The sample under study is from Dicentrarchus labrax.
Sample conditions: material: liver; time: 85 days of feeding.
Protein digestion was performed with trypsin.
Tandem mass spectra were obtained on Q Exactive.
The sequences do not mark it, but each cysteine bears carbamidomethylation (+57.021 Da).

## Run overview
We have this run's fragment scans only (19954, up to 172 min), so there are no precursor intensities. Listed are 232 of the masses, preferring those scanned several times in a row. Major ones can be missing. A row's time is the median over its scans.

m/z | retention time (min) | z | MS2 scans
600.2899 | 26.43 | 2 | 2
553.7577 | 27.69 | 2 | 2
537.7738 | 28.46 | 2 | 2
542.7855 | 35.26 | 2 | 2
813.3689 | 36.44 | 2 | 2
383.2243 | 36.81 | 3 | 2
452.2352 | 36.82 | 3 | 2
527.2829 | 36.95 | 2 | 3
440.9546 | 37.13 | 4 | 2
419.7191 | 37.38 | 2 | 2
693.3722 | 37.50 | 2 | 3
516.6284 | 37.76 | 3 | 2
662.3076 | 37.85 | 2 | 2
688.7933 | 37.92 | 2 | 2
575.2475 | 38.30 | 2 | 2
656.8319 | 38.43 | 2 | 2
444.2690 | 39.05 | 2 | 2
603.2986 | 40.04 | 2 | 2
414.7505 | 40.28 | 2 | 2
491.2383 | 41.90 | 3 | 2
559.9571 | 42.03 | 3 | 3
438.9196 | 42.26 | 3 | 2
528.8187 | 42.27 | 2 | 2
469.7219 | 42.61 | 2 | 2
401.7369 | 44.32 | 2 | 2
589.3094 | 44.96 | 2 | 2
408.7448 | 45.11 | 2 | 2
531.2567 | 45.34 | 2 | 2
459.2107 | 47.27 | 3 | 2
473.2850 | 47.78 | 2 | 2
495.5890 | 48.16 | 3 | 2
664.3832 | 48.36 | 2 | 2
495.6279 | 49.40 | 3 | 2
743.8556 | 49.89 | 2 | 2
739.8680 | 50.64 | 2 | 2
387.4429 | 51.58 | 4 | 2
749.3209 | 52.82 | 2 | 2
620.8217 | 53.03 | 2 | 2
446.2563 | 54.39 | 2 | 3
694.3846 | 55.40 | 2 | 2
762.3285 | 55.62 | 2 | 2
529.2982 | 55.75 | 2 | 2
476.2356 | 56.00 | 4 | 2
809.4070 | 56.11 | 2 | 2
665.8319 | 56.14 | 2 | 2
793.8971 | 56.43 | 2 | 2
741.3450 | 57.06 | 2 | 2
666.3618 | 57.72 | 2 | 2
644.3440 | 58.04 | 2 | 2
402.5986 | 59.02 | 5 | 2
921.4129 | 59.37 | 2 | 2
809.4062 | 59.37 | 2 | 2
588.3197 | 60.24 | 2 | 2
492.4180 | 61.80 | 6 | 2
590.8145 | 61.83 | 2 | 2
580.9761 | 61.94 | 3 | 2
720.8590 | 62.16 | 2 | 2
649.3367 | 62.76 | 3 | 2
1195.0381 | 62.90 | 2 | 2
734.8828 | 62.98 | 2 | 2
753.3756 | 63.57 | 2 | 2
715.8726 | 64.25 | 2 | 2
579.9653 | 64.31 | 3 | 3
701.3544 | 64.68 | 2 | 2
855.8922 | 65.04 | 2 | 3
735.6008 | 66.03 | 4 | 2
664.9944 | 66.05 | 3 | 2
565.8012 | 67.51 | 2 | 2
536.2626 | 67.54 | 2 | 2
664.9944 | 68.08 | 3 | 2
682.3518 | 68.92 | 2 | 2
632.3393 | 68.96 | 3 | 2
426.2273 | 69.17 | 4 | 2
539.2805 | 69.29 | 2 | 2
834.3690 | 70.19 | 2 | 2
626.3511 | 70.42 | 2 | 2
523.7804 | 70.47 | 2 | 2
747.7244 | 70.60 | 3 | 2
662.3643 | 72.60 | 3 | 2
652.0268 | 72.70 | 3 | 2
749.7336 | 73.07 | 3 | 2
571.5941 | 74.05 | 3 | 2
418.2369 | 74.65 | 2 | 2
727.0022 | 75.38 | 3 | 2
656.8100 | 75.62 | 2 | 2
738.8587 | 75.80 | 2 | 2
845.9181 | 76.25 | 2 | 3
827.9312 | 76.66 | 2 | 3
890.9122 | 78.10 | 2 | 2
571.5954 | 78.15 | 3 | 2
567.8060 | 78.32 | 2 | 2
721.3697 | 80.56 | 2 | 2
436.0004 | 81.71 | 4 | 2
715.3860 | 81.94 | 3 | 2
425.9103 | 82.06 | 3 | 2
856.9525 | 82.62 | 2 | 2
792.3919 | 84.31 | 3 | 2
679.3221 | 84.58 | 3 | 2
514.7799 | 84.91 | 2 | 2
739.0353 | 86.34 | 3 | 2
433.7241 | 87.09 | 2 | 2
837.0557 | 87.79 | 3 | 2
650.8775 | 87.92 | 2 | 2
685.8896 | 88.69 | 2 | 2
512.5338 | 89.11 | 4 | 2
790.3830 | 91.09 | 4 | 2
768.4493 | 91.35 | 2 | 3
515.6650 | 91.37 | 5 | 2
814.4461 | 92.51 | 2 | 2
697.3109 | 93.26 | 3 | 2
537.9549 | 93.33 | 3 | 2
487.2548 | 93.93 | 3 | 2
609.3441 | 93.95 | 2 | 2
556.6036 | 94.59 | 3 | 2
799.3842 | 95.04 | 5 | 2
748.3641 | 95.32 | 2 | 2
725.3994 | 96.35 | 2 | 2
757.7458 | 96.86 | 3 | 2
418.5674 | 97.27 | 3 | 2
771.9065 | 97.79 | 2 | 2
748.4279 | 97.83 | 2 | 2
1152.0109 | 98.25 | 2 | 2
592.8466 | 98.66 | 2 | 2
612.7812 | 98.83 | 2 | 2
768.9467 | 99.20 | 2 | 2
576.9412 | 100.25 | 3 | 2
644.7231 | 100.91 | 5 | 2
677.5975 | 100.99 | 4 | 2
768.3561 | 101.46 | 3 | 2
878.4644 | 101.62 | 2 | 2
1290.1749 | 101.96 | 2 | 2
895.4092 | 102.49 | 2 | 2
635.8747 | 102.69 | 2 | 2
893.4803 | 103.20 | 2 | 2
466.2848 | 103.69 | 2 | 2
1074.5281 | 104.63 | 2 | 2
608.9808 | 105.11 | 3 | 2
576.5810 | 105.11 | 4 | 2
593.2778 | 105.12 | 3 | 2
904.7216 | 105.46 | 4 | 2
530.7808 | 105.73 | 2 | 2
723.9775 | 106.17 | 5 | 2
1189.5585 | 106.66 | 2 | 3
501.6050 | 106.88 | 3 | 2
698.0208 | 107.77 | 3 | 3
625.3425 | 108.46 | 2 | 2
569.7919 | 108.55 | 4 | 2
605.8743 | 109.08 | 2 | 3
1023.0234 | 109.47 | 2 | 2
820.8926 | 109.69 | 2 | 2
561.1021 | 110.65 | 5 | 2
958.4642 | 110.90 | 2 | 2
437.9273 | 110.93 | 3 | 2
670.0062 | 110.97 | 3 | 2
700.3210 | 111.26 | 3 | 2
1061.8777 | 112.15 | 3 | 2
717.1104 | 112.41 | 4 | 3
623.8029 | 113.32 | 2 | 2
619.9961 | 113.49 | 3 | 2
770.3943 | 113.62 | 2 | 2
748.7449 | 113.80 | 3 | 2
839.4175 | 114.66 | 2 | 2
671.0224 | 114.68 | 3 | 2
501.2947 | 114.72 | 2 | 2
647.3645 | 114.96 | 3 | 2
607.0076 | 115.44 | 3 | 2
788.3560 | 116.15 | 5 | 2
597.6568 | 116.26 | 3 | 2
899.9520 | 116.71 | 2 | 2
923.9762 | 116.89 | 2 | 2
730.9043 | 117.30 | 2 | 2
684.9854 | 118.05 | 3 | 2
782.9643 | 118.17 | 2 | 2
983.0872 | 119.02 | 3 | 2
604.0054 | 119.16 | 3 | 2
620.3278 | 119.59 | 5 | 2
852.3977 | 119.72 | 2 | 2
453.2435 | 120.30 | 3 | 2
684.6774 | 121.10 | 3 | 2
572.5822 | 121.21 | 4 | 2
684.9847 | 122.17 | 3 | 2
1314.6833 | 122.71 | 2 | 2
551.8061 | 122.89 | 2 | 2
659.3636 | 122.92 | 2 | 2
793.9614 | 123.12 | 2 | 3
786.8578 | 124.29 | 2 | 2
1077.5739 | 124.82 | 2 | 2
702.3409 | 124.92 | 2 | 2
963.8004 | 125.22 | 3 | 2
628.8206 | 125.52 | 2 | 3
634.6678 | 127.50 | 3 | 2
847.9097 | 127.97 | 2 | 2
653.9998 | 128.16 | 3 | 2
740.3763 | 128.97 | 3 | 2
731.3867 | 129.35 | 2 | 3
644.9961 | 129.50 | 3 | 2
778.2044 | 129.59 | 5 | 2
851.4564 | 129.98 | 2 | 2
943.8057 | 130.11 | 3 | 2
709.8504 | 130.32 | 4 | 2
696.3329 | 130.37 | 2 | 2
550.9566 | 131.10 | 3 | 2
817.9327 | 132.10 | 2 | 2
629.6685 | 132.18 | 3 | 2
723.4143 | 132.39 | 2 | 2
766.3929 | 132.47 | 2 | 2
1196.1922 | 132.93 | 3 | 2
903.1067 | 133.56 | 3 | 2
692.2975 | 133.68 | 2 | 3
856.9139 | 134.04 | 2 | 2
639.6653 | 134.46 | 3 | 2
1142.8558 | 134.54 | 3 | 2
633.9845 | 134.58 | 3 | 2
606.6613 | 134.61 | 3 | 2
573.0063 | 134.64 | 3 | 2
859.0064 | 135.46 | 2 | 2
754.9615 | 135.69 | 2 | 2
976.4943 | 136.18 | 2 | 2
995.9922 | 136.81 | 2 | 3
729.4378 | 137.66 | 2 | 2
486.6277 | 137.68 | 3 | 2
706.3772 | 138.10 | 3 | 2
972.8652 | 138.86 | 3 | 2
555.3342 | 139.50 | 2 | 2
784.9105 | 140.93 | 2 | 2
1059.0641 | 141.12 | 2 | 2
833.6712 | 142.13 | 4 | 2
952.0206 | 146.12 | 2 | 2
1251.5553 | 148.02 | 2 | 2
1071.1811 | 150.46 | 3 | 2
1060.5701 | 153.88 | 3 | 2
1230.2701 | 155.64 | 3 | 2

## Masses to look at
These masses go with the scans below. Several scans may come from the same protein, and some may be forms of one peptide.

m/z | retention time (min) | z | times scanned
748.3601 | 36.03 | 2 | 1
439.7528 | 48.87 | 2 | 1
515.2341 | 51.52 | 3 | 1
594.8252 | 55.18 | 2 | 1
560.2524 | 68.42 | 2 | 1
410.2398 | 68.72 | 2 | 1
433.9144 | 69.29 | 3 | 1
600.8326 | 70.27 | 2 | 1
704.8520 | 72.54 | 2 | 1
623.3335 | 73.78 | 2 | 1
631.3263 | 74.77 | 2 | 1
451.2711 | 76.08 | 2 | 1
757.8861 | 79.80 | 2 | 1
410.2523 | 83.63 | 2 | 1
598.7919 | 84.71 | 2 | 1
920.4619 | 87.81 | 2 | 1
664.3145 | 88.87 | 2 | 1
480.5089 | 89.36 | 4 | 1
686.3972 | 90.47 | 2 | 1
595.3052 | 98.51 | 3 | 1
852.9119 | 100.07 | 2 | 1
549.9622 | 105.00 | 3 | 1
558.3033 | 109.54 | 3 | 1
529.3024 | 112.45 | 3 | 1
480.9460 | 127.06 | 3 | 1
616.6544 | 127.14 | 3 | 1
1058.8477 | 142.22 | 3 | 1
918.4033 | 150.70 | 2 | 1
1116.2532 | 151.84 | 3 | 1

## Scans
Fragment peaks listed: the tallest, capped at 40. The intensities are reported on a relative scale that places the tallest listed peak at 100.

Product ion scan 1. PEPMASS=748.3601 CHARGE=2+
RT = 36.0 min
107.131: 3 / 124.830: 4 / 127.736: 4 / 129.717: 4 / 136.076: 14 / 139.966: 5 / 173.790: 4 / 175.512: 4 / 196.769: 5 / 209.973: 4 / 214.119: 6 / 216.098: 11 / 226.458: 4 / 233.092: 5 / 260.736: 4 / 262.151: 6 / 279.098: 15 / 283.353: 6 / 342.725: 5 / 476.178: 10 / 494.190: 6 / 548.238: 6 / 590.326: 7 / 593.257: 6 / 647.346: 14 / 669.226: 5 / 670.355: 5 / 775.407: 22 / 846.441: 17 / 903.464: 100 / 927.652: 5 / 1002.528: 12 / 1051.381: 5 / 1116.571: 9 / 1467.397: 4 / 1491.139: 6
ID: YDTNVGAQGSQLSR (prob. 0.99)
Source protein: Bile salt export pump (LOC127378842, A0A8C4HBF1)
Matched peaks: 136.076 [imm. Y] | 214.119 [int(NV)] | 216.098 [int(TN)] | 262.151 [y2] | 279.098 [b2] | 476.178 [b4-H2O] | 494.190 [b4] | 590.326 [y5] | 593.257 [b5] | 647.346 [y6] | 775.407 [y7] | 846.441 [y8] | 903.464 [y9] | 1002.528 [y10] | 1116.571 [y11]

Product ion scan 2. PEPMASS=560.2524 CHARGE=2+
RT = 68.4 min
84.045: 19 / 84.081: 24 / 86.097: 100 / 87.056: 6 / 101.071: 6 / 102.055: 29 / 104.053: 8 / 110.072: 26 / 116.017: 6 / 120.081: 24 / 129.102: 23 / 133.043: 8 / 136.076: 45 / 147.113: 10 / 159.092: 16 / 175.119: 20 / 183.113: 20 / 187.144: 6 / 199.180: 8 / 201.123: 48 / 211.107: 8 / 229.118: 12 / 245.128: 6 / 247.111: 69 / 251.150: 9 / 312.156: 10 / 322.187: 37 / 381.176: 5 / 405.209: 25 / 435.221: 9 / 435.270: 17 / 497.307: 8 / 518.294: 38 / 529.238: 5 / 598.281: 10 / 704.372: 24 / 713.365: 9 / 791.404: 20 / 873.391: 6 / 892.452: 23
ID: AIHIYDCPM (prob. 0.99)
Source protein: Superkiller complex protein 8 (skic8, A0A8C4NYY3)
Matched peaks: 86.097 [imm. L/I] | 104.053 [imm. M] | 110.072 [imm. H] | 133.043 [imm. C(cam)] | 136.076 [imm. Y] | 247.111 [y2] | 322.187 [b3] | 435.270 [b4] | 529.238 [int(HIYD)] | 713.365 [b6] | 873.391 [b7]
Further peaks fit a co-eluting peptide: EVTSWITER (2+, m/z 560.78): 175.119 [y1] | 229.118 [b2] | 405.209 [y3] | 518.294 [y4] | 704.372 [y5] | 791.404 [y6] | 892.452 [y7]

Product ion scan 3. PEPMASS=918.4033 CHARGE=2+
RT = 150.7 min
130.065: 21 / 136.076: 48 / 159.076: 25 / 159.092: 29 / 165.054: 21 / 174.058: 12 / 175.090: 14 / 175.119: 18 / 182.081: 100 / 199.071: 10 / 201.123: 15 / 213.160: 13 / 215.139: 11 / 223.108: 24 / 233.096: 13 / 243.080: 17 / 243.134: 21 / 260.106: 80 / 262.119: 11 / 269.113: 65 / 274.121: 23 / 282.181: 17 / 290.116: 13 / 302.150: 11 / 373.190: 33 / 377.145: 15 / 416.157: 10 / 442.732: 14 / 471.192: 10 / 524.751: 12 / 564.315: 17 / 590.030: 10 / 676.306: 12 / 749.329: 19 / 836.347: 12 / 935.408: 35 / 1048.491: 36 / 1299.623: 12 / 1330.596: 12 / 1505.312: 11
ID: VCIFNDWLESTMASY (prob. 0.99)
Source protein: trypsin (A0A8P4K5A2)
Matched peaks: 136.076 [imm. Y] | 159.076 [int(AS)] | 159.092 [imm. W] | 182.081 [y1] | 215.139 [int(LE-CO)] | 233.096 [int(TM)] | 243.134 [int(LE)] | 260.106 [b2] | 262.119 [int(FN)] | 269.113 [y2] | 274.121 [int(CI)] | 290.116 [int(MAS)] | 373.190 [b3] | 377.145 [int(FND)] | 416.157 [int(NDW)] | 471.192 [y4] | 749.329 [b6] | 935.408 [b7] | 1048.491 [b8]

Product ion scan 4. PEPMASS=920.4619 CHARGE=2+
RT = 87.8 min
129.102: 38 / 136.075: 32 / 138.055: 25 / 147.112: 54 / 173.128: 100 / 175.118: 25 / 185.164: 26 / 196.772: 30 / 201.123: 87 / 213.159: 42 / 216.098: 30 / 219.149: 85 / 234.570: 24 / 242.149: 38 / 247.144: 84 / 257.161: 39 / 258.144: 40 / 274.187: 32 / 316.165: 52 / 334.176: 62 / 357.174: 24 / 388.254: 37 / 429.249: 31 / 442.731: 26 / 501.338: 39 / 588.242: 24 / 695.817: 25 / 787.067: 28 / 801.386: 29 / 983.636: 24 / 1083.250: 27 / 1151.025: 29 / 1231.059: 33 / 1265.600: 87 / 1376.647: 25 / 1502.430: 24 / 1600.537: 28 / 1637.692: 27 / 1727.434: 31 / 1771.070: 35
ID: FVSLQSTDCTAELIQK (prob. 0.90)
Source protein: Snurportin-1 (snupn, A0A8P4K7D1)
Matched peaks: 129.102 [y1-H2O] | 147.112 [y1] | 219.149 [a2] | 247.144 [b2] | 257.161 [y2-H2O] | 258.144 [y2-NH3] | 316.165 [b3-H2O] | 334.176 [b3] | 388.254 [y3] | 429.249 [b4-H2O] | 501.338 [y4] | 1265.600 [y11]

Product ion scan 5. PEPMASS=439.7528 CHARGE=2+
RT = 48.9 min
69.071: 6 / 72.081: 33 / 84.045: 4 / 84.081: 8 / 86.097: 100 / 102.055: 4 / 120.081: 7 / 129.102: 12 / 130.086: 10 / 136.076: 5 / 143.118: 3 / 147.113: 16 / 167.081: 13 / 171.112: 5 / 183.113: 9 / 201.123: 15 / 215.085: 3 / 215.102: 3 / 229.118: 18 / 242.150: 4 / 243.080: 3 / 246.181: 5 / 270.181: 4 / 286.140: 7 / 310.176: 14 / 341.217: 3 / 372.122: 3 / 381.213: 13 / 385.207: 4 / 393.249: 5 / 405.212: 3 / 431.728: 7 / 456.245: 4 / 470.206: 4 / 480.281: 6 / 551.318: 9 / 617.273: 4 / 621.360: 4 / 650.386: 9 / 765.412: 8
ID: IDVAVAYK (prob. 0.99)
Source protein: Desmoplakin a (LOC127373778, A0A8C4HWH1)
Matched peaks: 72.081 [imm. V] | 84.081 [imm. K-NH3] | 86.097 [imm. L/I] | 129.102 [y1-H2O] | 130.086 [y1-NH3] | 136.076 [imm. Y] | 143.118 [int(VA-CO)] | 147.113 [y1] | 171.112 [int(VA)] | 201.123 [a2] | 215.102 [int(DV)] | 229.118 [b2] | 242.150 [int(AVA)] | 270.181 [int(VAV)] | 286.140 [int(DVA)] | 310.176 [y2] | 341.217 [int(VAVA)] | 381.213 [y3] | 385.207 [int(DVAV)] | 405.212 [int(AVAY)] | 480.281 [y4] | 551.318 [y5] | 650.386 [y6] | 765.412 [y7]

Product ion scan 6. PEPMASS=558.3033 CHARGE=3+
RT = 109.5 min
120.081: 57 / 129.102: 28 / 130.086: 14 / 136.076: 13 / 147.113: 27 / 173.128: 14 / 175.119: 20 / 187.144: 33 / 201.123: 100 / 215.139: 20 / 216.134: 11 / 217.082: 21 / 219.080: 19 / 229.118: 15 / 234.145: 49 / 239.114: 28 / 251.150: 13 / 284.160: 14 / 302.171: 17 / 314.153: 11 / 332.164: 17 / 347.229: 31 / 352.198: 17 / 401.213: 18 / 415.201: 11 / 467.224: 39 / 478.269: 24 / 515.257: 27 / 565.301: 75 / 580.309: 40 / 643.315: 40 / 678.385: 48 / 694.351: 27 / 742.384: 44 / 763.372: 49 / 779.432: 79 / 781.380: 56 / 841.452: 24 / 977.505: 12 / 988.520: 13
ID: DITHINSLTLSMLSK (prob. 0.99)
Source protein: Desmoplakin a (LOC127373778, A0A8C4HWH1)
Matched peaks: 129.102 [y1-H2O] | 130.086 [y1-NH3] | 147.113 [y1] | 187.144 [int(IT-CO)] | 201.123 [a2] | 215.139 [int(IT)] | 216.134 [y2-H2O] | 219.080 [int(SM)] | 229.118 [b2] | 234.145 [y2] | 239.114 [int(TH)] | 251.150 [int(HI)] | 302.171 [a3] | 314.153 [int(LSM-H2O)] | 332.164 [int(LSM)] | 347.229 [y3] | 352.198 [int(ITH)] | 467.224 [b4] | 478.269 [y4] | 565.301 [y5] | 580.309 [b5] | 678.385 [y6] | 694.351 [b6] | 763.372 [b7-H2O] | 779.432 [y7] | 781.380 [b7] | 977.505 [b9-H2O]
Further peaks fit a co-eluting peptide: DEGTVALFVVQNPER (3+, m/z 558.62): 175.119 [y1] | 401.213 [y3] | 515.257 [y4] | 643.315 [y5] | 742.384 [y6] | 841.452 [y7] | 988.520 [y8]

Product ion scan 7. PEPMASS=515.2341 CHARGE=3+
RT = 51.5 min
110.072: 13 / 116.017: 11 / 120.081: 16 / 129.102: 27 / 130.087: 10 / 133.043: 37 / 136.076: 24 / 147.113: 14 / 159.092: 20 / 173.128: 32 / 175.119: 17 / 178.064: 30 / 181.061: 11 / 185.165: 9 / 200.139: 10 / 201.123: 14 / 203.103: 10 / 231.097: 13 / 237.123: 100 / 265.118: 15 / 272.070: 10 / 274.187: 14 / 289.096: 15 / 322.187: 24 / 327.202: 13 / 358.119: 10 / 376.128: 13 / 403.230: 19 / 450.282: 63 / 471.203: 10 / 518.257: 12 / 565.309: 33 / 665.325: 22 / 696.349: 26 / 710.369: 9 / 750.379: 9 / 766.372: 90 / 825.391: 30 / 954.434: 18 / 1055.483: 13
ID: CQSLTEEMDFRK (prob. 0.99)
Source protein: Lamin B1 (lmnb1, A0A8P4JWV4)
Matched peaks: 120.081 [imm. F] | 129.102 [y1-H2O] | 130.087 [y1-NH3] | 133.043 [a1] | 147.113 [y1] | 272.070 [b2-NH3] | 289.096 [b2] | 358.119 [b3-H2O] | 376.128 [b3] | 450.282 [y3] | 471.203 [b4-H2O] | 565.309 [y4] | 696.349 [y5] | 825.391 [y6] | 954.434 [y7] | 1055.483 [y8]

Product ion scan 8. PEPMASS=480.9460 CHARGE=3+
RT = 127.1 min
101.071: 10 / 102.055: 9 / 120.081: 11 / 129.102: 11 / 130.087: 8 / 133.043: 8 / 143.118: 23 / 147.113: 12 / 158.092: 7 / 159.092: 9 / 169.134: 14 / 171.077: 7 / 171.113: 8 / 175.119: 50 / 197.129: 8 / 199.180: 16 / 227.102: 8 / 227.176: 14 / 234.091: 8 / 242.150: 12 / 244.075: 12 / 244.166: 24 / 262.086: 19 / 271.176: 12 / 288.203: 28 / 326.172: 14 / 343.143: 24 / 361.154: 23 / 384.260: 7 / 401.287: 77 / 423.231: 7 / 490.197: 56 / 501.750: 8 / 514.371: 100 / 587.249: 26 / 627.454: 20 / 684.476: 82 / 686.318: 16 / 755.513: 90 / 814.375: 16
ID: CTVEPVAGLLLLR (prob. 0.99)
Source protein: Desmoplakin a (LOC127373778, A0A8C4HWH1)
Matched peaks: 102.055 [imm. E] | 133.043 [a1] | 143.118 [int(VA-CO)] | 158.092 [y1-NH3] | 169.134 [int(PV-CO)] | 171.113 [int(VA)] | 175.119 [y1] | 197.129 [int(PV)] | 199.180 [int(LL-CO)] | 227.102 [int(EP)] | 227.176 [int(LL)] | 234.091 [a2] | 242.150 [int(AGL)] | 244.075 [b2-H2O] | 262.086 [b2] | 271.176 [y2-NH3] | 288.203 [y2] | 326.172 [int(VEP)] | 343.143 [b3-H2O] | 361.154 [b3] | 384.260 [y3-NH3] | 401.287 [y3] | 490.197 [b4] | 514.371 [y4] | 587.249 [b5] | 627.454 [y5] | 684.476 [y6] | 686.318 [b6] | 755.513 [y7] | 814.375 [b8]

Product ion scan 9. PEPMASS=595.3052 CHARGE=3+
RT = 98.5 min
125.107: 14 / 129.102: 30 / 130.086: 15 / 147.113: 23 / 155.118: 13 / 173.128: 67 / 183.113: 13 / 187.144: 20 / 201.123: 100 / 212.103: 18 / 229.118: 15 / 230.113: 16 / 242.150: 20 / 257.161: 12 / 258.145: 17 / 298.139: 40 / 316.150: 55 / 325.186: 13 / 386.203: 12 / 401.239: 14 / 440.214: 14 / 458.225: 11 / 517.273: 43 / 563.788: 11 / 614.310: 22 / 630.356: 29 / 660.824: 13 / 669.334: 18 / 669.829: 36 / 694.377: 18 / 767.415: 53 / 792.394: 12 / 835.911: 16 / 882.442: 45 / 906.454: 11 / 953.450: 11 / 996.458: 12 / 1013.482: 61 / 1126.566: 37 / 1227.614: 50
ID: LSDIQTLMDHLNQQK (prob. 0.99)
Source protein: Desmoplakin a (LOC127373778, A0A8C4HWH1)
Matched peaks: 129.102 [y1-H2O] | 130.086 [y1-NH3] | 147.113 [y1] | 173.128 [a2] | 183.113 [b2-H2O] | 201.123 [b2] | 212.103 [int(QT-H2O)] | 229.118 [int(DI)] | 230.113 [int(QT)] | 242.150 [int(IQ)] | 257.161 [y2-H2O] | 258.145 [y2-NH3] | 298.139 [b3-H2O] | 316.150 [b3] | 386.203 [y3-NH3] | 458.225 [int(DIQT)] | 517.273 [y4] | 563.788 [y9++] | 614.310 [y10++] | 630.356 [y5] | 669.334 [y11-H2O++] | 669.829 [y11-NH3++] | 767.415 [y6] | 792.394 [y13++] | 835.911 [y14++] | 882.442 [y7] | 996.458 [y8-NH3] | 1013.482 [y8] | 1126.566 [y9] | 1227.614 [y10]

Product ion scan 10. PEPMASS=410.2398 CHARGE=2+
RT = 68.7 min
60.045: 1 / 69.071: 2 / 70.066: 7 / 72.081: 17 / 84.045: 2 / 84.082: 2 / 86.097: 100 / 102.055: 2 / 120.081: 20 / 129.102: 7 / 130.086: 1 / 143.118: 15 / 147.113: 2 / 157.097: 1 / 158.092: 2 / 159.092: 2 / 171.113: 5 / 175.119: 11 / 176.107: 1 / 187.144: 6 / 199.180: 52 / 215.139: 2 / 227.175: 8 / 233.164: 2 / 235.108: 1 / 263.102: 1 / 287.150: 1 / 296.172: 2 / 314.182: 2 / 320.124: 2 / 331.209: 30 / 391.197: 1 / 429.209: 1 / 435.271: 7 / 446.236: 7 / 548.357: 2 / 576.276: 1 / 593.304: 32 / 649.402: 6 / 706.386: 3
ID: LIFDGVR (prob. 0.80) or LLFDGVR (prob. 0.20)
These differ only by I and L, which have the same mass.
Source protein: Desmoplakin a (LOC127373778, A0A8C4HWH1)
Matched peaks, taking the likeliest candidate: 72.081 [imm. V] | 86.097 [imm. L/I] | 120.081 [imm. F] | 129.102 [int(GV-CO)] | 157.097 [int(GV)] | 158.092 [y1-NH3] | 175.119 [y1] | 199.180 [a2] | 227.175 [b2] | 235.108 [int(FD-CO)] | 263.102 [int(FD)] | 314.182 [y3-NH3] | 320.124 [int(FDG)] | 331.209 [y3] | 429.209 [y4-NH3] | 446.236 [y4] | 576.276 [y5-NH3] | 593.304 [y5] | 706.386 [y6]

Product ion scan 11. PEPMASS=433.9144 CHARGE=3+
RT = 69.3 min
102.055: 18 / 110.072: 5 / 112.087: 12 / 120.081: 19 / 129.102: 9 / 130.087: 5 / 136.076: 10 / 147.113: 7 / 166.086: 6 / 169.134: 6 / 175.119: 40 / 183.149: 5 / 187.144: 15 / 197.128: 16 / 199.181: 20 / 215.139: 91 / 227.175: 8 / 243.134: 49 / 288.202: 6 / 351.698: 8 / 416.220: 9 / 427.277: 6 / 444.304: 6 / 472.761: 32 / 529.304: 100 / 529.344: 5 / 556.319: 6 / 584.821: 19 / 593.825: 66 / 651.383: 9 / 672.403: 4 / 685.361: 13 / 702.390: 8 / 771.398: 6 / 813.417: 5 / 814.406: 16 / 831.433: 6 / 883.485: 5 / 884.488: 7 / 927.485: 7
ID: IELLEEELRR (prob. 0.99)
Source protein: Desmoplakin a (LOC127373778, A0A8C4HWH1)
Matched peaks: 102.055 [imm. E] | 112.087 [imm. R-NH3] | 175.119 [y1] | 199.181 [int(LL-CO)] | 215.139 [a2] | 227.175 [int(LL)] | 243.134 [b2] | 351.698 [y5++] | 416.220 [y6++] | 427.277 [y3-NH3] | 444.304 [y3] | 472.761 [y7++] | 529.304 [y8++] | 556.319 [y4-NH3] | 584.821 [y9-H2O++] | 593.825 [y9++] | 685.361 [y5-NH3] | 702.390 [y5] | 813.417 [y6-H2O] | 814.406 [y6-NH3] | 831.433 [y6] | 927.485 [y7-NH3]

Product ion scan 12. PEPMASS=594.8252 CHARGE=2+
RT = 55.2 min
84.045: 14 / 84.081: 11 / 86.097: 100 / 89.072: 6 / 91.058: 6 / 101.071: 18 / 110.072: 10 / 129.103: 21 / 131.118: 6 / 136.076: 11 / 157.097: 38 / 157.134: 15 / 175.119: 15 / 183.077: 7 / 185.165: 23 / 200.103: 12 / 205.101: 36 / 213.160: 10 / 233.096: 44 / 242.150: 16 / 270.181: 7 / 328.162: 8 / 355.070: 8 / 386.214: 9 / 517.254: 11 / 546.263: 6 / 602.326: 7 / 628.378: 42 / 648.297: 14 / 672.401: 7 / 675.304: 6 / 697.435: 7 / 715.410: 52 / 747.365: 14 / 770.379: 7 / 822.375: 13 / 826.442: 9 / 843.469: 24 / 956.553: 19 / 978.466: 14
ID: TMLQSPASVVR (prob. 0.99)
Source protein: Desmoplakin a (LOC127373778, A0A8C4HWH1)
Matched peaks: 84.045 [imm. Q-NH3] | 86.097 [imm. L/I] | 101.071 [imm. Q] | 175.119 [y1] | 205.101 [a2] | 233.096 [b2] | 242.150 [int(LQ)] | 628.378 [y6] | 715.410 [y7] | 826.442 [y8-NH3] | 843.469 [y8] | 956.553 [y9]

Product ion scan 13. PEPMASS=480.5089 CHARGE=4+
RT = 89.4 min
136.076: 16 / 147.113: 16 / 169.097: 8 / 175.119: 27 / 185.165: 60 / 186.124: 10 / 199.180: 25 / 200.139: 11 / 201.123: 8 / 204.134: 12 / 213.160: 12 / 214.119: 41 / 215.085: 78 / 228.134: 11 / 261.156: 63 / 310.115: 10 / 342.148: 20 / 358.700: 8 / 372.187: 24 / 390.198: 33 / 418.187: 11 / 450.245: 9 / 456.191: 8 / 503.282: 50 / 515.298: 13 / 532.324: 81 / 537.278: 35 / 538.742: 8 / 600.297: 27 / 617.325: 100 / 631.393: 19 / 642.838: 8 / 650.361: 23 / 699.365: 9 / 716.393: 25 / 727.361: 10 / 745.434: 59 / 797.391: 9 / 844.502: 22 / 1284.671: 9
ID: VLIDGHN(+0.98)STHVNVPFLR (prob. 0.95)
Source protein: Bile salt export pump (LOC127378842, A0A8C4HBF1)
Matched peaks: 175.119 [y1] | 185.165 [a2] | 213.160 [b2] | 310.115 [int(DGH)] | 450.245 [int(HVNV)] | 515.298 [y4-NH3] | 532.324 [y4] | 631.393 [y5] | 642.838 [y11++] | 745.434 [y6] | 797.391 [y14++] | 844.502 [y7] | 1284.671 [y11]

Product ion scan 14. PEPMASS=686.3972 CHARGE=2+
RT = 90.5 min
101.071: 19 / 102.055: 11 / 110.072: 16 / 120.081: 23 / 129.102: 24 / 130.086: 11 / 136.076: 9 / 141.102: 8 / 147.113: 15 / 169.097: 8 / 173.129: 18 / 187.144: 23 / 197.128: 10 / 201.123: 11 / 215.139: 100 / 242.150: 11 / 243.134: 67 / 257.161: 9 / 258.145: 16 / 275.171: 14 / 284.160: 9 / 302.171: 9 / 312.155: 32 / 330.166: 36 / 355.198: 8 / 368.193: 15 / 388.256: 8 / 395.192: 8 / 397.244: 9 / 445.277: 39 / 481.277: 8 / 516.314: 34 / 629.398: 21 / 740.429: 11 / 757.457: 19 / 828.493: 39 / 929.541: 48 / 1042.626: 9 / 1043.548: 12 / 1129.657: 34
ID: IESLTAQLAGLQK (prob. 0.99)
Source protein: Lamin B1 (lmnb1, A0A8P4JWV4)
Matched peaks: 101.071 [imm. Q] | 102.055 [imm. E] | 129.102 [y1-H2O] | 130.086 [y1-NH3] | 147.113 [y1] | 173.129 [int(SL-CO)] | 201.123 [int(SL)] | 215.139 [a2] | 242.150 [int(QL)] | 243.134 [b2] | 257.161 [y2-H2O] | 258.145 [y2-NH3] | 275.171 [y2] | 302.171 [a3] | 312.155 [b3-H2O] | 330.166 [b3] | 388.256 [y3] | 445.277 [y4] | 516.314 [y5] | 629.398 [y6] | 740.429 [y7-NH3] | 757.457 [y7] | 828.493 [y8] | 929.541 [y9] | 1042.626 [y10] | 1129.657 [y11]

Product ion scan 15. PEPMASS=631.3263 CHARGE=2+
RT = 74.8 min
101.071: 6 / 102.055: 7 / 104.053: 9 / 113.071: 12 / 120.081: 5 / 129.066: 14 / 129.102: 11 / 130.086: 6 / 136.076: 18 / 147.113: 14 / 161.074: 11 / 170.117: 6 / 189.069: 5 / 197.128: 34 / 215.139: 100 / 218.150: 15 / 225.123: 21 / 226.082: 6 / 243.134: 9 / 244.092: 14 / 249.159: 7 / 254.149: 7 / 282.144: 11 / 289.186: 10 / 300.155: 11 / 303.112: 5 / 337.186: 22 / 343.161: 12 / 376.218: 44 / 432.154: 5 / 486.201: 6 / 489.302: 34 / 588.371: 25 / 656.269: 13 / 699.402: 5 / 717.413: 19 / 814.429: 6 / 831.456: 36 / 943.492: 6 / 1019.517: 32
ID: EIGMNEVISAAK (prob. 0.99)
Source protein: Bile salt export pump (LOC127378842, A0A8C4HBF1)
Matched peaks: 102.055 [a1] | 104.053 [imm. M] | 129.102 [y1-H2O] | 130.086 [y1-NH3] | 147.113 [y1] | 161.074 [int(GM-CO)] | 189.069 [int(GM)] | 215.139 [a2] | 218.150 [y2] | 225.123 [b2-H2O] | 226.082 [int(NE-H2O)] | 243.134 [b2] | 244.092 [int(NE)] | 282.144 [b3-H2O] | 289.186 [y3] | 300.155 [b3] | 303.112 [int(GMN)] | 343.161 [int(NEV)] | 376.218 [y4] | 432.154 [int(GMNE)] | 489.302 [y5] | 588.371 [y6] | 656.269 [b6-H2O] | 699.402 [y7-H2O] | 717.413 [y7] | 814.429 [y8-NH3] | 831.456 [y8] | 1019.517 [y10]

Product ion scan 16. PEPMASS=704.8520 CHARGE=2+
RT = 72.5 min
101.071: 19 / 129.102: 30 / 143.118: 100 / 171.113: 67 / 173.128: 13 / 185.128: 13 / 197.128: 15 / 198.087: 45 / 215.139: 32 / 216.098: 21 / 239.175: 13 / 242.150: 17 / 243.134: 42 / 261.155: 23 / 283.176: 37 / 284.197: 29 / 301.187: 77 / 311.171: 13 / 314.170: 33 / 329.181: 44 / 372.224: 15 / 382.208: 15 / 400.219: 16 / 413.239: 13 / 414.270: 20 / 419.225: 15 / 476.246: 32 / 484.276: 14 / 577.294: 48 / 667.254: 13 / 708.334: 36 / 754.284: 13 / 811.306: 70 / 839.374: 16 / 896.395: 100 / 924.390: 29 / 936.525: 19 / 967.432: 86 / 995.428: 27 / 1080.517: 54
ID: GTGIIAGMMTGSQGK (prob. 0.99)
Source protein: Desmoplakin a (LOC127373778, A0A8C4HWH1)
Matched peaks: 101.071 [imm. Q] | 129.102 [y1-H2O] | 198.087 [b3-H2O] | 216.098 [b3] | 242.150 [int(IAG)] | 284.197 [int(GII)] | 301.187 [a4] | 311.171 [b4-H2O] | 329.181 [b4] | 419.225 [y4] | 476.246 [y5] | 577.294 [y6] | 708.334 [y7] | 839.374 [y8] | 896.395 [y9] | 967.432 [y10] | 1080.517 [y11]

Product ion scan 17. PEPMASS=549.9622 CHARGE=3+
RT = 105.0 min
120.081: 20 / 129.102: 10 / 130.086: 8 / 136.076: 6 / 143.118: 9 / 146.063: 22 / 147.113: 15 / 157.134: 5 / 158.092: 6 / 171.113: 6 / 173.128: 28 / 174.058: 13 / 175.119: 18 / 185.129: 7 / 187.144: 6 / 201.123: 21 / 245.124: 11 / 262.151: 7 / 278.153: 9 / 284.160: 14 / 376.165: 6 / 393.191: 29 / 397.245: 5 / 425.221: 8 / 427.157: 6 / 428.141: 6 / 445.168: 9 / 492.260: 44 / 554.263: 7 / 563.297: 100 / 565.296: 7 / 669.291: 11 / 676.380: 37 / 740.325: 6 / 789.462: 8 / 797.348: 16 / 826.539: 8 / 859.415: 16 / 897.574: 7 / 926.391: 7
ID: LSTIQNSDIIAVMSR (prob. 0.99)
Source protein: Bile salt export pump (LOC127378842, A0A8C4HBF1)
Matched peaks: 143.118 [int(AV-CO)] | 157.134 [int(IA-CO)] | 158.092 [y1-NH3] | 171.113 [int(AV)] | 173.128 [a2] | 175.119 [y1] | 185.129 [int(IA)] | 201.123 [b2] | 245.124 [y2-NH3] | 262.151 [y2] | 284.160 [b3-H2O] | 376.165 [y3-NH3] | 393.191 [y3] | 397.245 [b4-H2O] | 445.168 [int(QNSD)] | 492.260 [y4] | 563.297 [y5] | 676.380 [y6] | 789.462 [y7] | 859.415 [b8]

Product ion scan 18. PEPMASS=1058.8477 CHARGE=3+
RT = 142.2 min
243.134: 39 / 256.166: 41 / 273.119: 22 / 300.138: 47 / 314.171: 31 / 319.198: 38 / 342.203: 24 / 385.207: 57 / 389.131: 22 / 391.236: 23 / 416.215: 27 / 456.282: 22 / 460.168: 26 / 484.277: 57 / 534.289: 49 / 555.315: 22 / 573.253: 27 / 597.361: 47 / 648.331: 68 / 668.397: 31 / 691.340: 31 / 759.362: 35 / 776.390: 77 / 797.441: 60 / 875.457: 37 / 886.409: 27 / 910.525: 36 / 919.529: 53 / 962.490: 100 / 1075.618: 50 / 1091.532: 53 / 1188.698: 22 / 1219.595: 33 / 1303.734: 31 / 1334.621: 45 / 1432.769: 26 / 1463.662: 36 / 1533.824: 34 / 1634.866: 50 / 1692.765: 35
ID: AALEVLAELCPMALTQEDQESVQNSQTAK (prob. 0.99)
Source protein: Amine oxidase (A0A8C4EFQ9)
Matched peaks: 243.134 [int(LE)] | 256.166 [b3] | 300.138 [int(PMA)] | 314.171 [int(ALE)] | 319.198 [y3] | 342.203 [int(LEV)] | 385.207 [b4] | 389.131 [int(CPM)] | 456.282 [a5] | 460.168 [int(CPMA)] | 484.277 [b5] | 534.289 [y5] | 597.361 [b6] | 648.331 [y6] | 668.397 [b7] | 759.362 [y7-NH3] | 776.390 [y7] | 797.441 [b8] | 875.457 [y8] | 910.525 [b9] | 962.490 [y9] | 1091.532 [y10] | 1219.595 [y11] | 1334.621 [y12] | 1463.662 [y13] | 1692.765 [y15]

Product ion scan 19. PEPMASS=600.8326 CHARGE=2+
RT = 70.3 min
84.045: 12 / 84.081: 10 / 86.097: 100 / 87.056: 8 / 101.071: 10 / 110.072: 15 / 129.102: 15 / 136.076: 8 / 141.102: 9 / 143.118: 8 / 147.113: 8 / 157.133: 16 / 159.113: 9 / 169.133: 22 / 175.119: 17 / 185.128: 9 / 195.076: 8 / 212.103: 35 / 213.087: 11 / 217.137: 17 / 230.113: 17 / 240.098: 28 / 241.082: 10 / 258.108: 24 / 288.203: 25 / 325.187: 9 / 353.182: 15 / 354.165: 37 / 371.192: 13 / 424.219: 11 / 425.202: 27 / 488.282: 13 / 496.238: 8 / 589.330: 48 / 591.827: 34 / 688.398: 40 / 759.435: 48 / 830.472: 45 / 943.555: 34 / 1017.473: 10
ID: QELAAVTAELR (prob. 0.99)
Source protein: Desmoplakin a (LOC127373778, A0A8C4HWH1)
Matched peaks: 84.045 [imm. E-H2O] | 86.097 [imm. L/I] | 101.071 [a1] | 157.133 [int(LA-CO)] | 175.119 [y1] | 185.128 [int(LA)] | 230.113 [a2] | 240.098 [b2-H2O] | 241.082 [b2-NH3] | 258.108 [b2] | 288.203 [y2] | 353.182 [b3-H2O] | 354.165 [b3-NH3] | 371.192 [b3] | 424.219 [b4-H2O] | 425.202 [b4-NH3] | 488.282 [y4] | 496.238 [b5-NH3] | 589.330 [y5] | 591.827 [p-H2O++] | 688.398 [y6] | 759.435 [y7] | 830.472 [y8] | 943.555 [y9]

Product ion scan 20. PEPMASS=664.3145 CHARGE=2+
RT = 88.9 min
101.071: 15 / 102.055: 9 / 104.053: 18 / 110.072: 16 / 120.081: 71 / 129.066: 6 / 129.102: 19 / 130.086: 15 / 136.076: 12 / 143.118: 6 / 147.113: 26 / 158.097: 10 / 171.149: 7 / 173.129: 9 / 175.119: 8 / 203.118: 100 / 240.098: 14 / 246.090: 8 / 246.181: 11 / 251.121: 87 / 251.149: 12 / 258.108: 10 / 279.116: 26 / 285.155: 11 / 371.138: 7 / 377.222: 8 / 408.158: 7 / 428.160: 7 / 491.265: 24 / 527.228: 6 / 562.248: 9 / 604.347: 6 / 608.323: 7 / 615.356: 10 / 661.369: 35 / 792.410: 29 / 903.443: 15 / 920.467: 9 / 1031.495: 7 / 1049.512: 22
ID: FMEQMGINMVK (prob. 0.99)
Source protein: Cellular retinoic acid-binding protein 1 (IGFBP, W8FWJ4)
Matched peaks: 101.071 [imm. Q] | 102.055 [imm. E] | 104.053 [imm. M] | 120.081 [imm. F] | 129.102 [y1-H2O] | 130.086 [y1-NH3] | 147.113 [y1] | 240.098 [int(EQ-H2O)] | 246.090 [int(NM)] | 246.181 [y2] | 251.121 [a2] | 258.108 [int(EQ)] | 279.116 [b2] | 285.155 [int(GIN)] | 377.222 [y3] | 408.158 [b3] | 491.265 [y4] | 604.347 [y5] | 661.369 [y6] | 792.410 [y7] | 903.443 [y8-NH3] | 920.467 [y8] | 1031.495 [y9-H2O] | 1049.512 [y9]

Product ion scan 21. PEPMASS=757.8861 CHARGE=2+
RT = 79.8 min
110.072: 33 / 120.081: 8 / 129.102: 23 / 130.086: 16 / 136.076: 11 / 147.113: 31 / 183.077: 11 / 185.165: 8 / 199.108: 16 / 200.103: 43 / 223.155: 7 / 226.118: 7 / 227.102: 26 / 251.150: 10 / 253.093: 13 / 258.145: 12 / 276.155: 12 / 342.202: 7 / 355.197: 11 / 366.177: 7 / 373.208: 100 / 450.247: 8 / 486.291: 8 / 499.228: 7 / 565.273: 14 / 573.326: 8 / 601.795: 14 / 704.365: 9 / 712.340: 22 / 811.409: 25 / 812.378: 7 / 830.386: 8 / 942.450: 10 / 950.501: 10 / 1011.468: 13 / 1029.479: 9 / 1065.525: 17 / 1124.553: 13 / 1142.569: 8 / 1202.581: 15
ID: AQLHDFVMSLPEK (prob. 0.99)
Source protein: Bile salt export pump (LOC127378842, A0A8C4HBF1)
Matched peaks: 110.072 [imm. H] | 120.081 [imm. F] | 129.102 [y1-H2O] | 130.086 [y1-NH3] | 147.113 [y1] | 183.077 [b2-NH3] | 199.108 [int(PE-CO)] | 200.103 [b2] | 223.155 [int(LH-CO)] | 227.102 [int(PE)] | 251.150 [int(LH)] | 253.093 [int(HD)] | 258.145 [y2-H2O] | 276.155 [y2] | 355.197 [y3-H2O] | 366.177 [int(LHD)] | 373.208 [y3] | 450.247 [b4] | 486.291 [y4] | 499.228 [int(HDFV)] | 565.273 [b5] | 573.326 [y5] | 601.795 [y10++] | 704.365 [y6] | 712.340 [b6] | 811.409 [b7] | 942.450 [b8] | 950.501 [y8] | 1011.468 [b9-H2O] | 1029.479 [b9] | 1065.525 [y9] | 1124.553 [b10-H2O] | 1142.569 [b10] | 1202.581 [y10]

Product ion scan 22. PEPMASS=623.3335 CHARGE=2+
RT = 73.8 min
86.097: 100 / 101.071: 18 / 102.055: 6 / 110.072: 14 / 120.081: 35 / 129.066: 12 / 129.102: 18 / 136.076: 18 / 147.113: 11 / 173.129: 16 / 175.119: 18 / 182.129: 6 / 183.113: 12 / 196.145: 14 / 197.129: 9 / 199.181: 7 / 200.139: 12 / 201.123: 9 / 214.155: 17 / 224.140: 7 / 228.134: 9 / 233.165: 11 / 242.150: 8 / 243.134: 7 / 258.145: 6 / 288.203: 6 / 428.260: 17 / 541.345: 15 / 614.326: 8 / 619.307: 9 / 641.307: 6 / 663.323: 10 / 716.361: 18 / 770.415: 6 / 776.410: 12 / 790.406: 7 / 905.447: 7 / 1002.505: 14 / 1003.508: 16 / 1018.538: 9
ID: QVLELMTNAAR (prob. 0.99)
Source protein: Membrane-associated guanylate kinase, WW and PDZ domain-containing protein 3 (magi3a, A0A8P4GPS0)
Matched peaks: 86.097 [imm. L/I] | 101.071 [a1] | 102.055 [imm. E] | 175.119 [y1] | 200.139 [a2] | 228.134 [b2] | 614.326 [p-H2O++] | 663.323 [y6] | 776.410 [y7] | 905.447 [y8] | 1018.538 [y9]

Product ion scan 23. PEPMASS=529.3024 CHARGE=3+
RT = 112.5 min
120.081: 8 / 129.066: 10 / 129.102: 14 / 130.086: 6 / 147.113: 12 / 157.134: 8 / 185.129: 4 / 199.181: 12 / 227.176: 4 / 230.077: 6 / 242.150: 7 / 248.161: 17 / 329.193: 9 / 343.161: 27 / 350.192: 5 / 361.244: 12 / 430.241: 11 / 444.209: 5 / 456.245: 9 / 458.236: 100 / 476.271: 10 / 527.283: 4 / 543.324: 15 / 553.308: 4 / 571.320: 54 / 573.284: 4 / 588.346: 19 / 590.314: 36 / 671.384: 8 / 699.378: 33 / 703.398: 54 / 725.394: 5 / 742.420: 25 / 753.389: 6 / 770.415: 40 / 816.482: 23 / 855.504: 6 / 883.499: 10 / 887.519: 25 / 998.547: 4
ID: RTAELQALINDLTK (prob. 0.99)
Source protein: Desmoplakin a (LOC127373778, A0A8C4HWH1)
Matched peaks: 129.102 [y1-H2O] | 130.086 [y1-NH3] | 147.113 [y1] | 157.134 [int(AL-CO)] | 185.129 [int(AL)] | 199.181 [int(LI-CO)] | 227.176 [int(LI)] | 230.077 [int(ND)] | 242.150 [int(LQ)] | 248.161 [y2] | 329.193 [b3] | 343.161 [int(IND)] | 350.192 [b6++] | 361.244 [y3] | 430.241 [a4] | 444.209 [int(NDLT)] | 456.245 [int(LIND)] | 458.236 [b4] | 476.271 [y4] | 543.324 [a5] | 553.308 [b5-H2O] | 571.320 [b5] | 573.284 [y5-NH3] | 590.314 [y5] | 671.384 [a6] | 699.378 [b6] | 703.398 [y6] | 742.420 [a7] | 753.389 [b7-NH3] | 770.415 [b7] | 816.482 [y7] | 855.504 [a8] | 883.499 [b8] | 887.519 [y8] | 998.547 [y9-NH3]

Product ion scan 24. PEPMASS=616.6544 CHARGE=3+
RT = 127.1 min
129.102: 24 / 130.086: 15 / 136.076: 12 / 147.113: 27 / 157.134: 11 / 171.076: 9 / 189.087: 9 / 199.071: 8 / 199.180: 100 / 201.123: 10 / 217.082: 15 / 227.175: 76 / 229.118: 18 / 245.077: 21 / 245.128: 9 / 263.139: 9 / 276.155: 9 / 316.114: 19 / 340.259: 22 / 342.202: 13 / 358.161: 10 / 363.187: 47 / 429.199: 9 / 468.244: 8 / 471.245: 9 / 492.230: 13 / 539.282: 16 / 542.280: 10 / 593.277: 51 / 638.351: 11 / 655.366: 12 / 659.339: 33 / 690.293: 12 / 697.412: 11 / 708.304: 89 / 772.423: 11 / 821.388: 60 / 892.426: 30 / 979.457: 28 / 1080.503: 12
ID: ILLLDEATSALDTESEK (prob. 0.98)
Source protein: Bile salt export pump (LOC127378842, A0A8C4HBF1)
Matched peaks: 129.102 [y1-H2O] | 130.086 [y1-NH3] | 147.113 [y1] | 171.076 [int(TS-H2O)] | 189.087 [int(TS)] | 199.071 [int(DT-H2O)] | 199.180 [a2] | 201.123 [int(LD-CO)] | 217.082 [int(DT)] | 227.175 [b2] | 229.118 [int(LD)] | 245.077 [int(DE)] | 276.155 [y2] | 316.114 [int(DEA)] | 340.259 [b3] | 342.202 [int(LLD)] | 358.161 [int(LDE)] | 363.187 [y3] | 429.199 [int(LDEA)] | 471.245 [int(LLDE)] | 492.230 [y4] | 593.277 [y5] | 690.293 [y6-H2O] | 697.412 [b6] | 708.304 [y6] | 821.388 [y7] | 892.426 [y8] | 979.457 [y9] | 1080.503 [y10]

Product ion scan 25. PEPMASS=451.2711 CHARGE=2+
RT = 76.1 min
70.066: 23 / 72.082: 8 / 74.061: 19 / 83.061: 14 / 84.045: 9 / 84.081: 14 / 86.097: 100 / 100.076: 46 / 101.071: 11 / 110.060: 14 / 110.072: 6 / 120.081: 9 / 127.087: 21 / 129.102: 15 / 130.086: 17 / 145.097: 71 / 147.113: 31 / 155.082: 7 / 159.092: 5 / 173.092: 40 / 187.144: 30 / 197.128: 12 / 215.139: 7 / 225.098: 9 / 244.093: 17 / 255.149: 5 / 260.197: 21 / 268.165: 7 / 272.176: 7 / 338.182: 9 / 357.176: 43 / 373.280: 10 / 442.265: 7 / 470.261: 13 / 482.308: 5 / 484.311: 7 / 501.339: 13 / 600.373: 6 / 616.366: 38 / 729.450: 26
ID: ATLDQLLK (prob. 0.99)
Source protein: Desmoplakin a (LOC127373778, A0A8C4HWH1)
Matched peaks: 74.061 [imm. T] | 84.045 [imm. Q-NH3] | 84.081 [imm. K-NH3] | 86.097 [imm. L/I] | 101.071 [imm. Q] | 129.102 [y1-H2O] | 130.086 [y1-NH3] | 145.097 [a2] | 147.113 [y1] | 155.082 [b2-H2O] | 173.092 [b2] | 187.144 [int(TL-CO)] | 197.128 [int(TL-H2O)] | 215.139 [int(TL)] | 244.093 [int(DQ)] | 260.197 [y2] | 268.165 [b3-H2O] | 357.176 [int(LDQ)] | 373.280 [y3] | 442.265 [p-H2O++] | 470.261 [int(LDQL)] | 484.311 [y4-NH3] | 501.339 [y4] | 616.366 [y5] | 729.450 [y6]

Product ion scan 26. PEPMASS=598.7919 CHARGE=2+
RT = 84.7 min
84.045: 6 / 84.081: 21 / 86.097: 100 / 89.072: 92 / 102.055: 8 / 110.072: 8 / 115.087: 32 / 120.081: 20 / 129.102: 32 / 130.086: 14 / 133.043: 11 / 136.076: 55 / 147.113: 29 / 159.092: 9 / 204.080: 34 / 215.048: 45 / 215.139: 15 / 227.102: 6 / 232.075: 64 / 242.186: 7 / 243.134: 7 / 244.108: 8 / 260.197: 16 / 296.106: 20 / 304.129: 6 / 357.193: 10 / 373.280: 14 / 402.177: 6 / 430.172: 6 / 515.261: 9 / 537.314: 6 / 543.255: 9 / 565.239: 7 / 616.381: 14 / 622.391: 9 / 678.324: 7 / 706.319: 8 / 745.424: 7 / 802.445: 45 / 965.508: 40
ID: ACYGEGWLIK (prob. 0.99)
Source protein: Glycine cleavage system H protein (gcshb, A0A8C4HRA6)
Matched peaks: 84.045 [imm. E-H2O] | 84.081 [imm. K-NH3] | 86.097 [imm. L/I] | 102.055 [imm. E] | 129.102 [y1-H2O] | 130.086 [y1-NH3] | 133.043 [imm. C(cam)] | 136.076 [imm. Y] | 147.113 [y1] | 159.092 [imm. W] | 204.080 [a2] | 232.075 [b2] | 242.186 [y2-H2O] | 244.108 [int(GW)] | 260.197 [y2] | 357.193 [int(GWL)] | 373.280 [y3] | 430.172 [int(GEGW)] | 616.381 [y5] | 745.424 [y6] | 802.445 [y7] | 965.508 [y8]

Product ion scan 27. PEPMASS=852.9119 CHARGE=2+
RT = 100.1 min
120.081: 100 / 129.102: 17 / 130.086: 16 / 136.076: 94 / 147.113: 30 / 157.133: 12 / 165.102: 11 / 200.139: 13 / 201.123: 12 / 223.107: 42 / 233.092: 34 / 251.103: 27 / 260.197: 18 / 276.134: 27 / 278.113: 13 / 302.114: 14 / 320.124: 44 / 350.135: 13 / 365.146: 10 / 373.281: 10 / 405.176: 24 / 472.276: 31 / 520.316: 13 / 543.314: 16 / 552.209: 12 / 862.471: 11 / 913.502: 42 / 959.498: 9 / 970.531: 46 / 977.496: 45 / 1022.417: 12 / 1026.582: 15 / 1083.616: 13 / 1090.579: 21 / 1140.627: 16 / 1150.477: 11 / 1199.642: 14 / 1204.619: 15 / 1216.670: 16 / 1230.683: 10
ID: YSSYNIDNDIM(+15.99)LIK (prob. 0.99)
Source protein: trypsin (A0A8P4K5A2)
Matched peaks: 129.102 [y1-H2O] | 130.086 [y1-NH3] | 136.076 [imm. Y] | 147.113 [y1] | 223.107 [a2] | 233.092 [b2-H2O] | 251.103 [b2] | 260.197 [y2] | 278.113 [int(YN)] | 320.124 [b3-H2O] | 365.146 [int(SYN)] | 373.281 [y3] | 520.316 [y4] | 862.471 [y7] | 913.502 [y8-CH4SO] | 977.496 [y8] | 1026.582 [y9-CH4SO] | 1090.579 [y9] | 1140.627 [y10-CH4SO] | 1204.619 [y10]

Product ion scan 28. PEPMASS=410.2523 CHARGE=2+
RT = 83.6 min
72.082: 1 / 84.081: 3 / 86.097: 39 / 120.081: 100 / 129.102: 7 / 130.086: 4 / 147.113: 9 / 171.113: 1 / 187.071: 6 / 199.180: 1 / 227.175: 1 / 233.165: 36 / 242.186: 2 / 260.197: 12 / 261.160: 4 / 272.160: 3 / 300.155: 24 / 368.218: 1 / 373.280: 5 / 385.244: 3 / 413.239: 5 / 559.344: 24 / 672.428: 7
ID: FLGELLK (prob. 0.99)
Source protein: Desmoplakin a (LOC127373778, A0A8C4HWH1)
Matched peaks: 84.081 [imm. K-NH3] | 86.097 [imm. L/I] | 120.081 [imm. F] | 129.102 [y1-H2O] | 130.086 [y1-NH3] | 147.113 [y1] | 171.113 [int(LG)] | 187.071 [int(GE)] | 199.180 [int(LL-CO)] | 227.175 [int(LL)] | 233.165 [a2] | 242.186 [y2-H2O] | 260.197 [y2] | 261.160 [b2] | 300.155 [int(LGE)] | 373.280 [y3] | 413.239 [int(LGEL)] | 559.344 [y5] | 672.428 [y6]

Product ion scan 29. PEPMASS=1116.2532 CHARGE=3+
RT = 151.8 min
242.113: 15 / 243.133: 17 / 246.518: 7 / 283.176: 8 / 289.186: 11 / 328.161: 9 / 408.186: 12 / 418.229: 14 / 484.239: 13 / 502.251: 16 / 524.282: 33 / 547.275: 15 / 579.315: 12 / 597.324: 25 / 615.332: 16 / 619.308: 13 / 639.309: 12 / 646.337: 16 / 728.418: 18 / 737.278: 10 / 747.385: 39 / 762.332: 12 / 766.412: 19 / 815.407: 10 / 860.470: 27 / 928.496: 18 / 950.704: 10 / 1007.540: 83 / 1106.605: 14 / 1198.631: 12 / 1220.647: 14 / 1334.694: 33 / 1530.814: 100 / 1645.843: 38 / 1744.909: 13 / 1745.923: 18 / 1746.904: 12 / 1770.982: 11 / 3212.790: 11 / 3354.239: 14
ID: GTTLELLEAQAASGFIVDPVNNVFLTVEEAAK (prob. 0.99)
Source protein: Desmoplakin a (LOC127373778, A0A8C4HWH1)
Matched peaks: 242.113 [b3-H2O] | 243.133 [int(LE)] | 289.186 [y3] | 328.161 [int(VNN)] | 418.229 [y4] | 484.239 [b5-H2O] | 502.251 [b5] | 524.282 [int(PVNNV)] | 547.275 [y5] | 597.324 [b6-H2O] | 615.332 [b6] | 646.337 [y6] | 728.418 [b7] | 747.385 [y7] | 860.470 [y8] | 928.496 [b9] | 1007.540 [y9] | 1106.605 [y10] | 1198.631 [b12] | 1220.647 [y11] | 1334.694 [y12] | 1530.814 [y14] | 1645.843 [y15] | 1744.909 [y16] | 1745.923 [y16 M+1]

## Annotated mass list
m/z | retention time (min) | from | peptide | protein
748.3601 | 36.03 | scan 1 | YDTNVGAQGSQLSR | Bile salt export pump (A0A8C4HBF1)
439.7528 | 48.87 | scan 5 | IDVAVAYK | Desmoplakin a (A0A8C4HWH1)
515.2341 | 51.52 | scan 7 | CQSLTEEMDFRK | lmnb1
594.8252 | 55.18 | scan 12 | TMLQSPASVVR | Desmoplakin a (A0A8C4HWH1)
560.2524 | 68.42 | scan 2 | AIHIYDCPM | skic8
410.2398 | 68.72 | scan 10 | LIFDGVR (I or L uncertain) | Desmoplakin a (A0A8C4HWH1)
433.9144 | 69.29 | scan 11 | IELLEEELRR | Desmoplakin a (A0A8C4HWH1)
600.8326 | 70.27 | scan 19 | QELAAVTAELR | Desmoplakin a (A0A8C4HWH1)
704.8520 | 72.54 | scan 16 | GTGIIAGMMTGSQGK | Desmoplakin a (A0A8C4HWH1)
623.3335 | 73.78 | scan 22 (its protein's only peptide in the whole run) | QVLELMTNAAR | magi3a (rests on one peptide)
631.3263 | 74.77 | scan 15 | EIGMNEVISAAK | Bile salt export pump (A0A8C4HBF1)
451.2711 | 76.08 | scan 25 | ATLDQLLK | Desmoplakin a (A0A8C4HWH1)
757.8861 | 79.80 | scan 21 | AQLHDFVMSLPEK | Bile salt export pump (A0A8C4HBF1)
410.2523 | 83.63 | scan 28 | FLGELLK | Desmoplakin a (A0A8C4HWH1)
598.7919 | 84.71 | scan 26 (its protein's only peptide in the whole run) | ACYGEGWLIK | gcshb (rests on one peptide)
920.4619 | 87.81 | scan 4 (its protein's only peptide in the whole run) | FVSLQSTDCTAELIQK | snupn (rests on one peptide)
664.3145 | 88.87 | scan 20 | FMEQMGINMVK | IGFBP
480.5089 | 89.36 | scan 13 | VLIDGHN(+0.98)STHVNVPFLR | Bile salt export pump (A0A8C4HBF1)
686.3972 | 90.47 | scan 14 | IESLTAQLAGLQK | lmnb1
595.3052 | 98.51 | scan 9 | LSDIQTLMDHLNQQK | Desmoplakin a (A0A8C4HWH1)
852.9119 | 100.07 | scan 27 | YSSYNIDNDIM(+15.99)LIK | trypsin (A0A8P4K5A2)
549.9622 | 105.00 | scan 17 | LSTIQNSDIIAVMSR | Bile salt export pump (A0A8C4HBF1)
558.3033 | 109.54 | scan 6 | DITHINSLTLSMLSK | Desmoplakin a (A0A8C4HWH1)
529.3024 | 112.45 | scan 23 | RTAELQALINDLTK | Desmoplakin a (A0A8C4HWH1)
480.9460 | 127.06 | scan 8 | CTVEPVAGLLLLR | Desmoplakin a (A0A8C4HWH1)
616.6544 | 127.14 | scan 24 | ILLLDEATSALDTESEK | Bile salt export pump (A0A8C4HBF1)
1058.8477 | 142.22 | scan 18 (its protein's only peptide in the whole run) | AALEVLAELCPMALTQEDQESVQNSQTAK | Amine oxidase (A0A8C4EFQ9) (rests on one peptide)
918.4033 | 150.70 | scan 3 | VCIFNDWLESTMASY | trypsin (A0A8P4K5A2)
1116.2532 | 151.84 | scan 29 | GTTLELLEAQAASGFIVDPVNNVFLTVEEAAK | Desmoplakin a (A0A8C4HWH1)

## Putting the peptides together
- Scans 1, 13, 15, 17, 21 and 24: 6 peptides of Bile salt export pump (LOC127378842, A0A8C4HBF1). These scans cover residues 1180-1196, 1225-1236, 1238-1264, 1282-1298 and 1320-1334 of its 1364 residues.
- Scans 3 and 27: 2 peptides of trypsin (A0A8P4K5A2). These scans cover residues 88-101 and 220-234 of its 234 residues.
- Scans 5, 6, 8, 9, 10, 11, 12, 16, 19, 23, 25, 28 and 29: 13 peptides of Desmoplakin a (LOC127373778, A0A8C4HWH1). These scans cover residues 558-572, 926-940, 992-1002, 1025-1031, 1043-1052, 1501-1511, 1611-1624, 1815-1821, 1838-1845, 1863-1877, 2036-2048, 2132-2163 and 2232-2239 of its 2716 residues.
- Scans 7 and 14: 2 peptides of Lamin B1 (lmnb1, A0A8P4JWV4). These scans cover residues 195-206 and 297-309 of its 584 residues.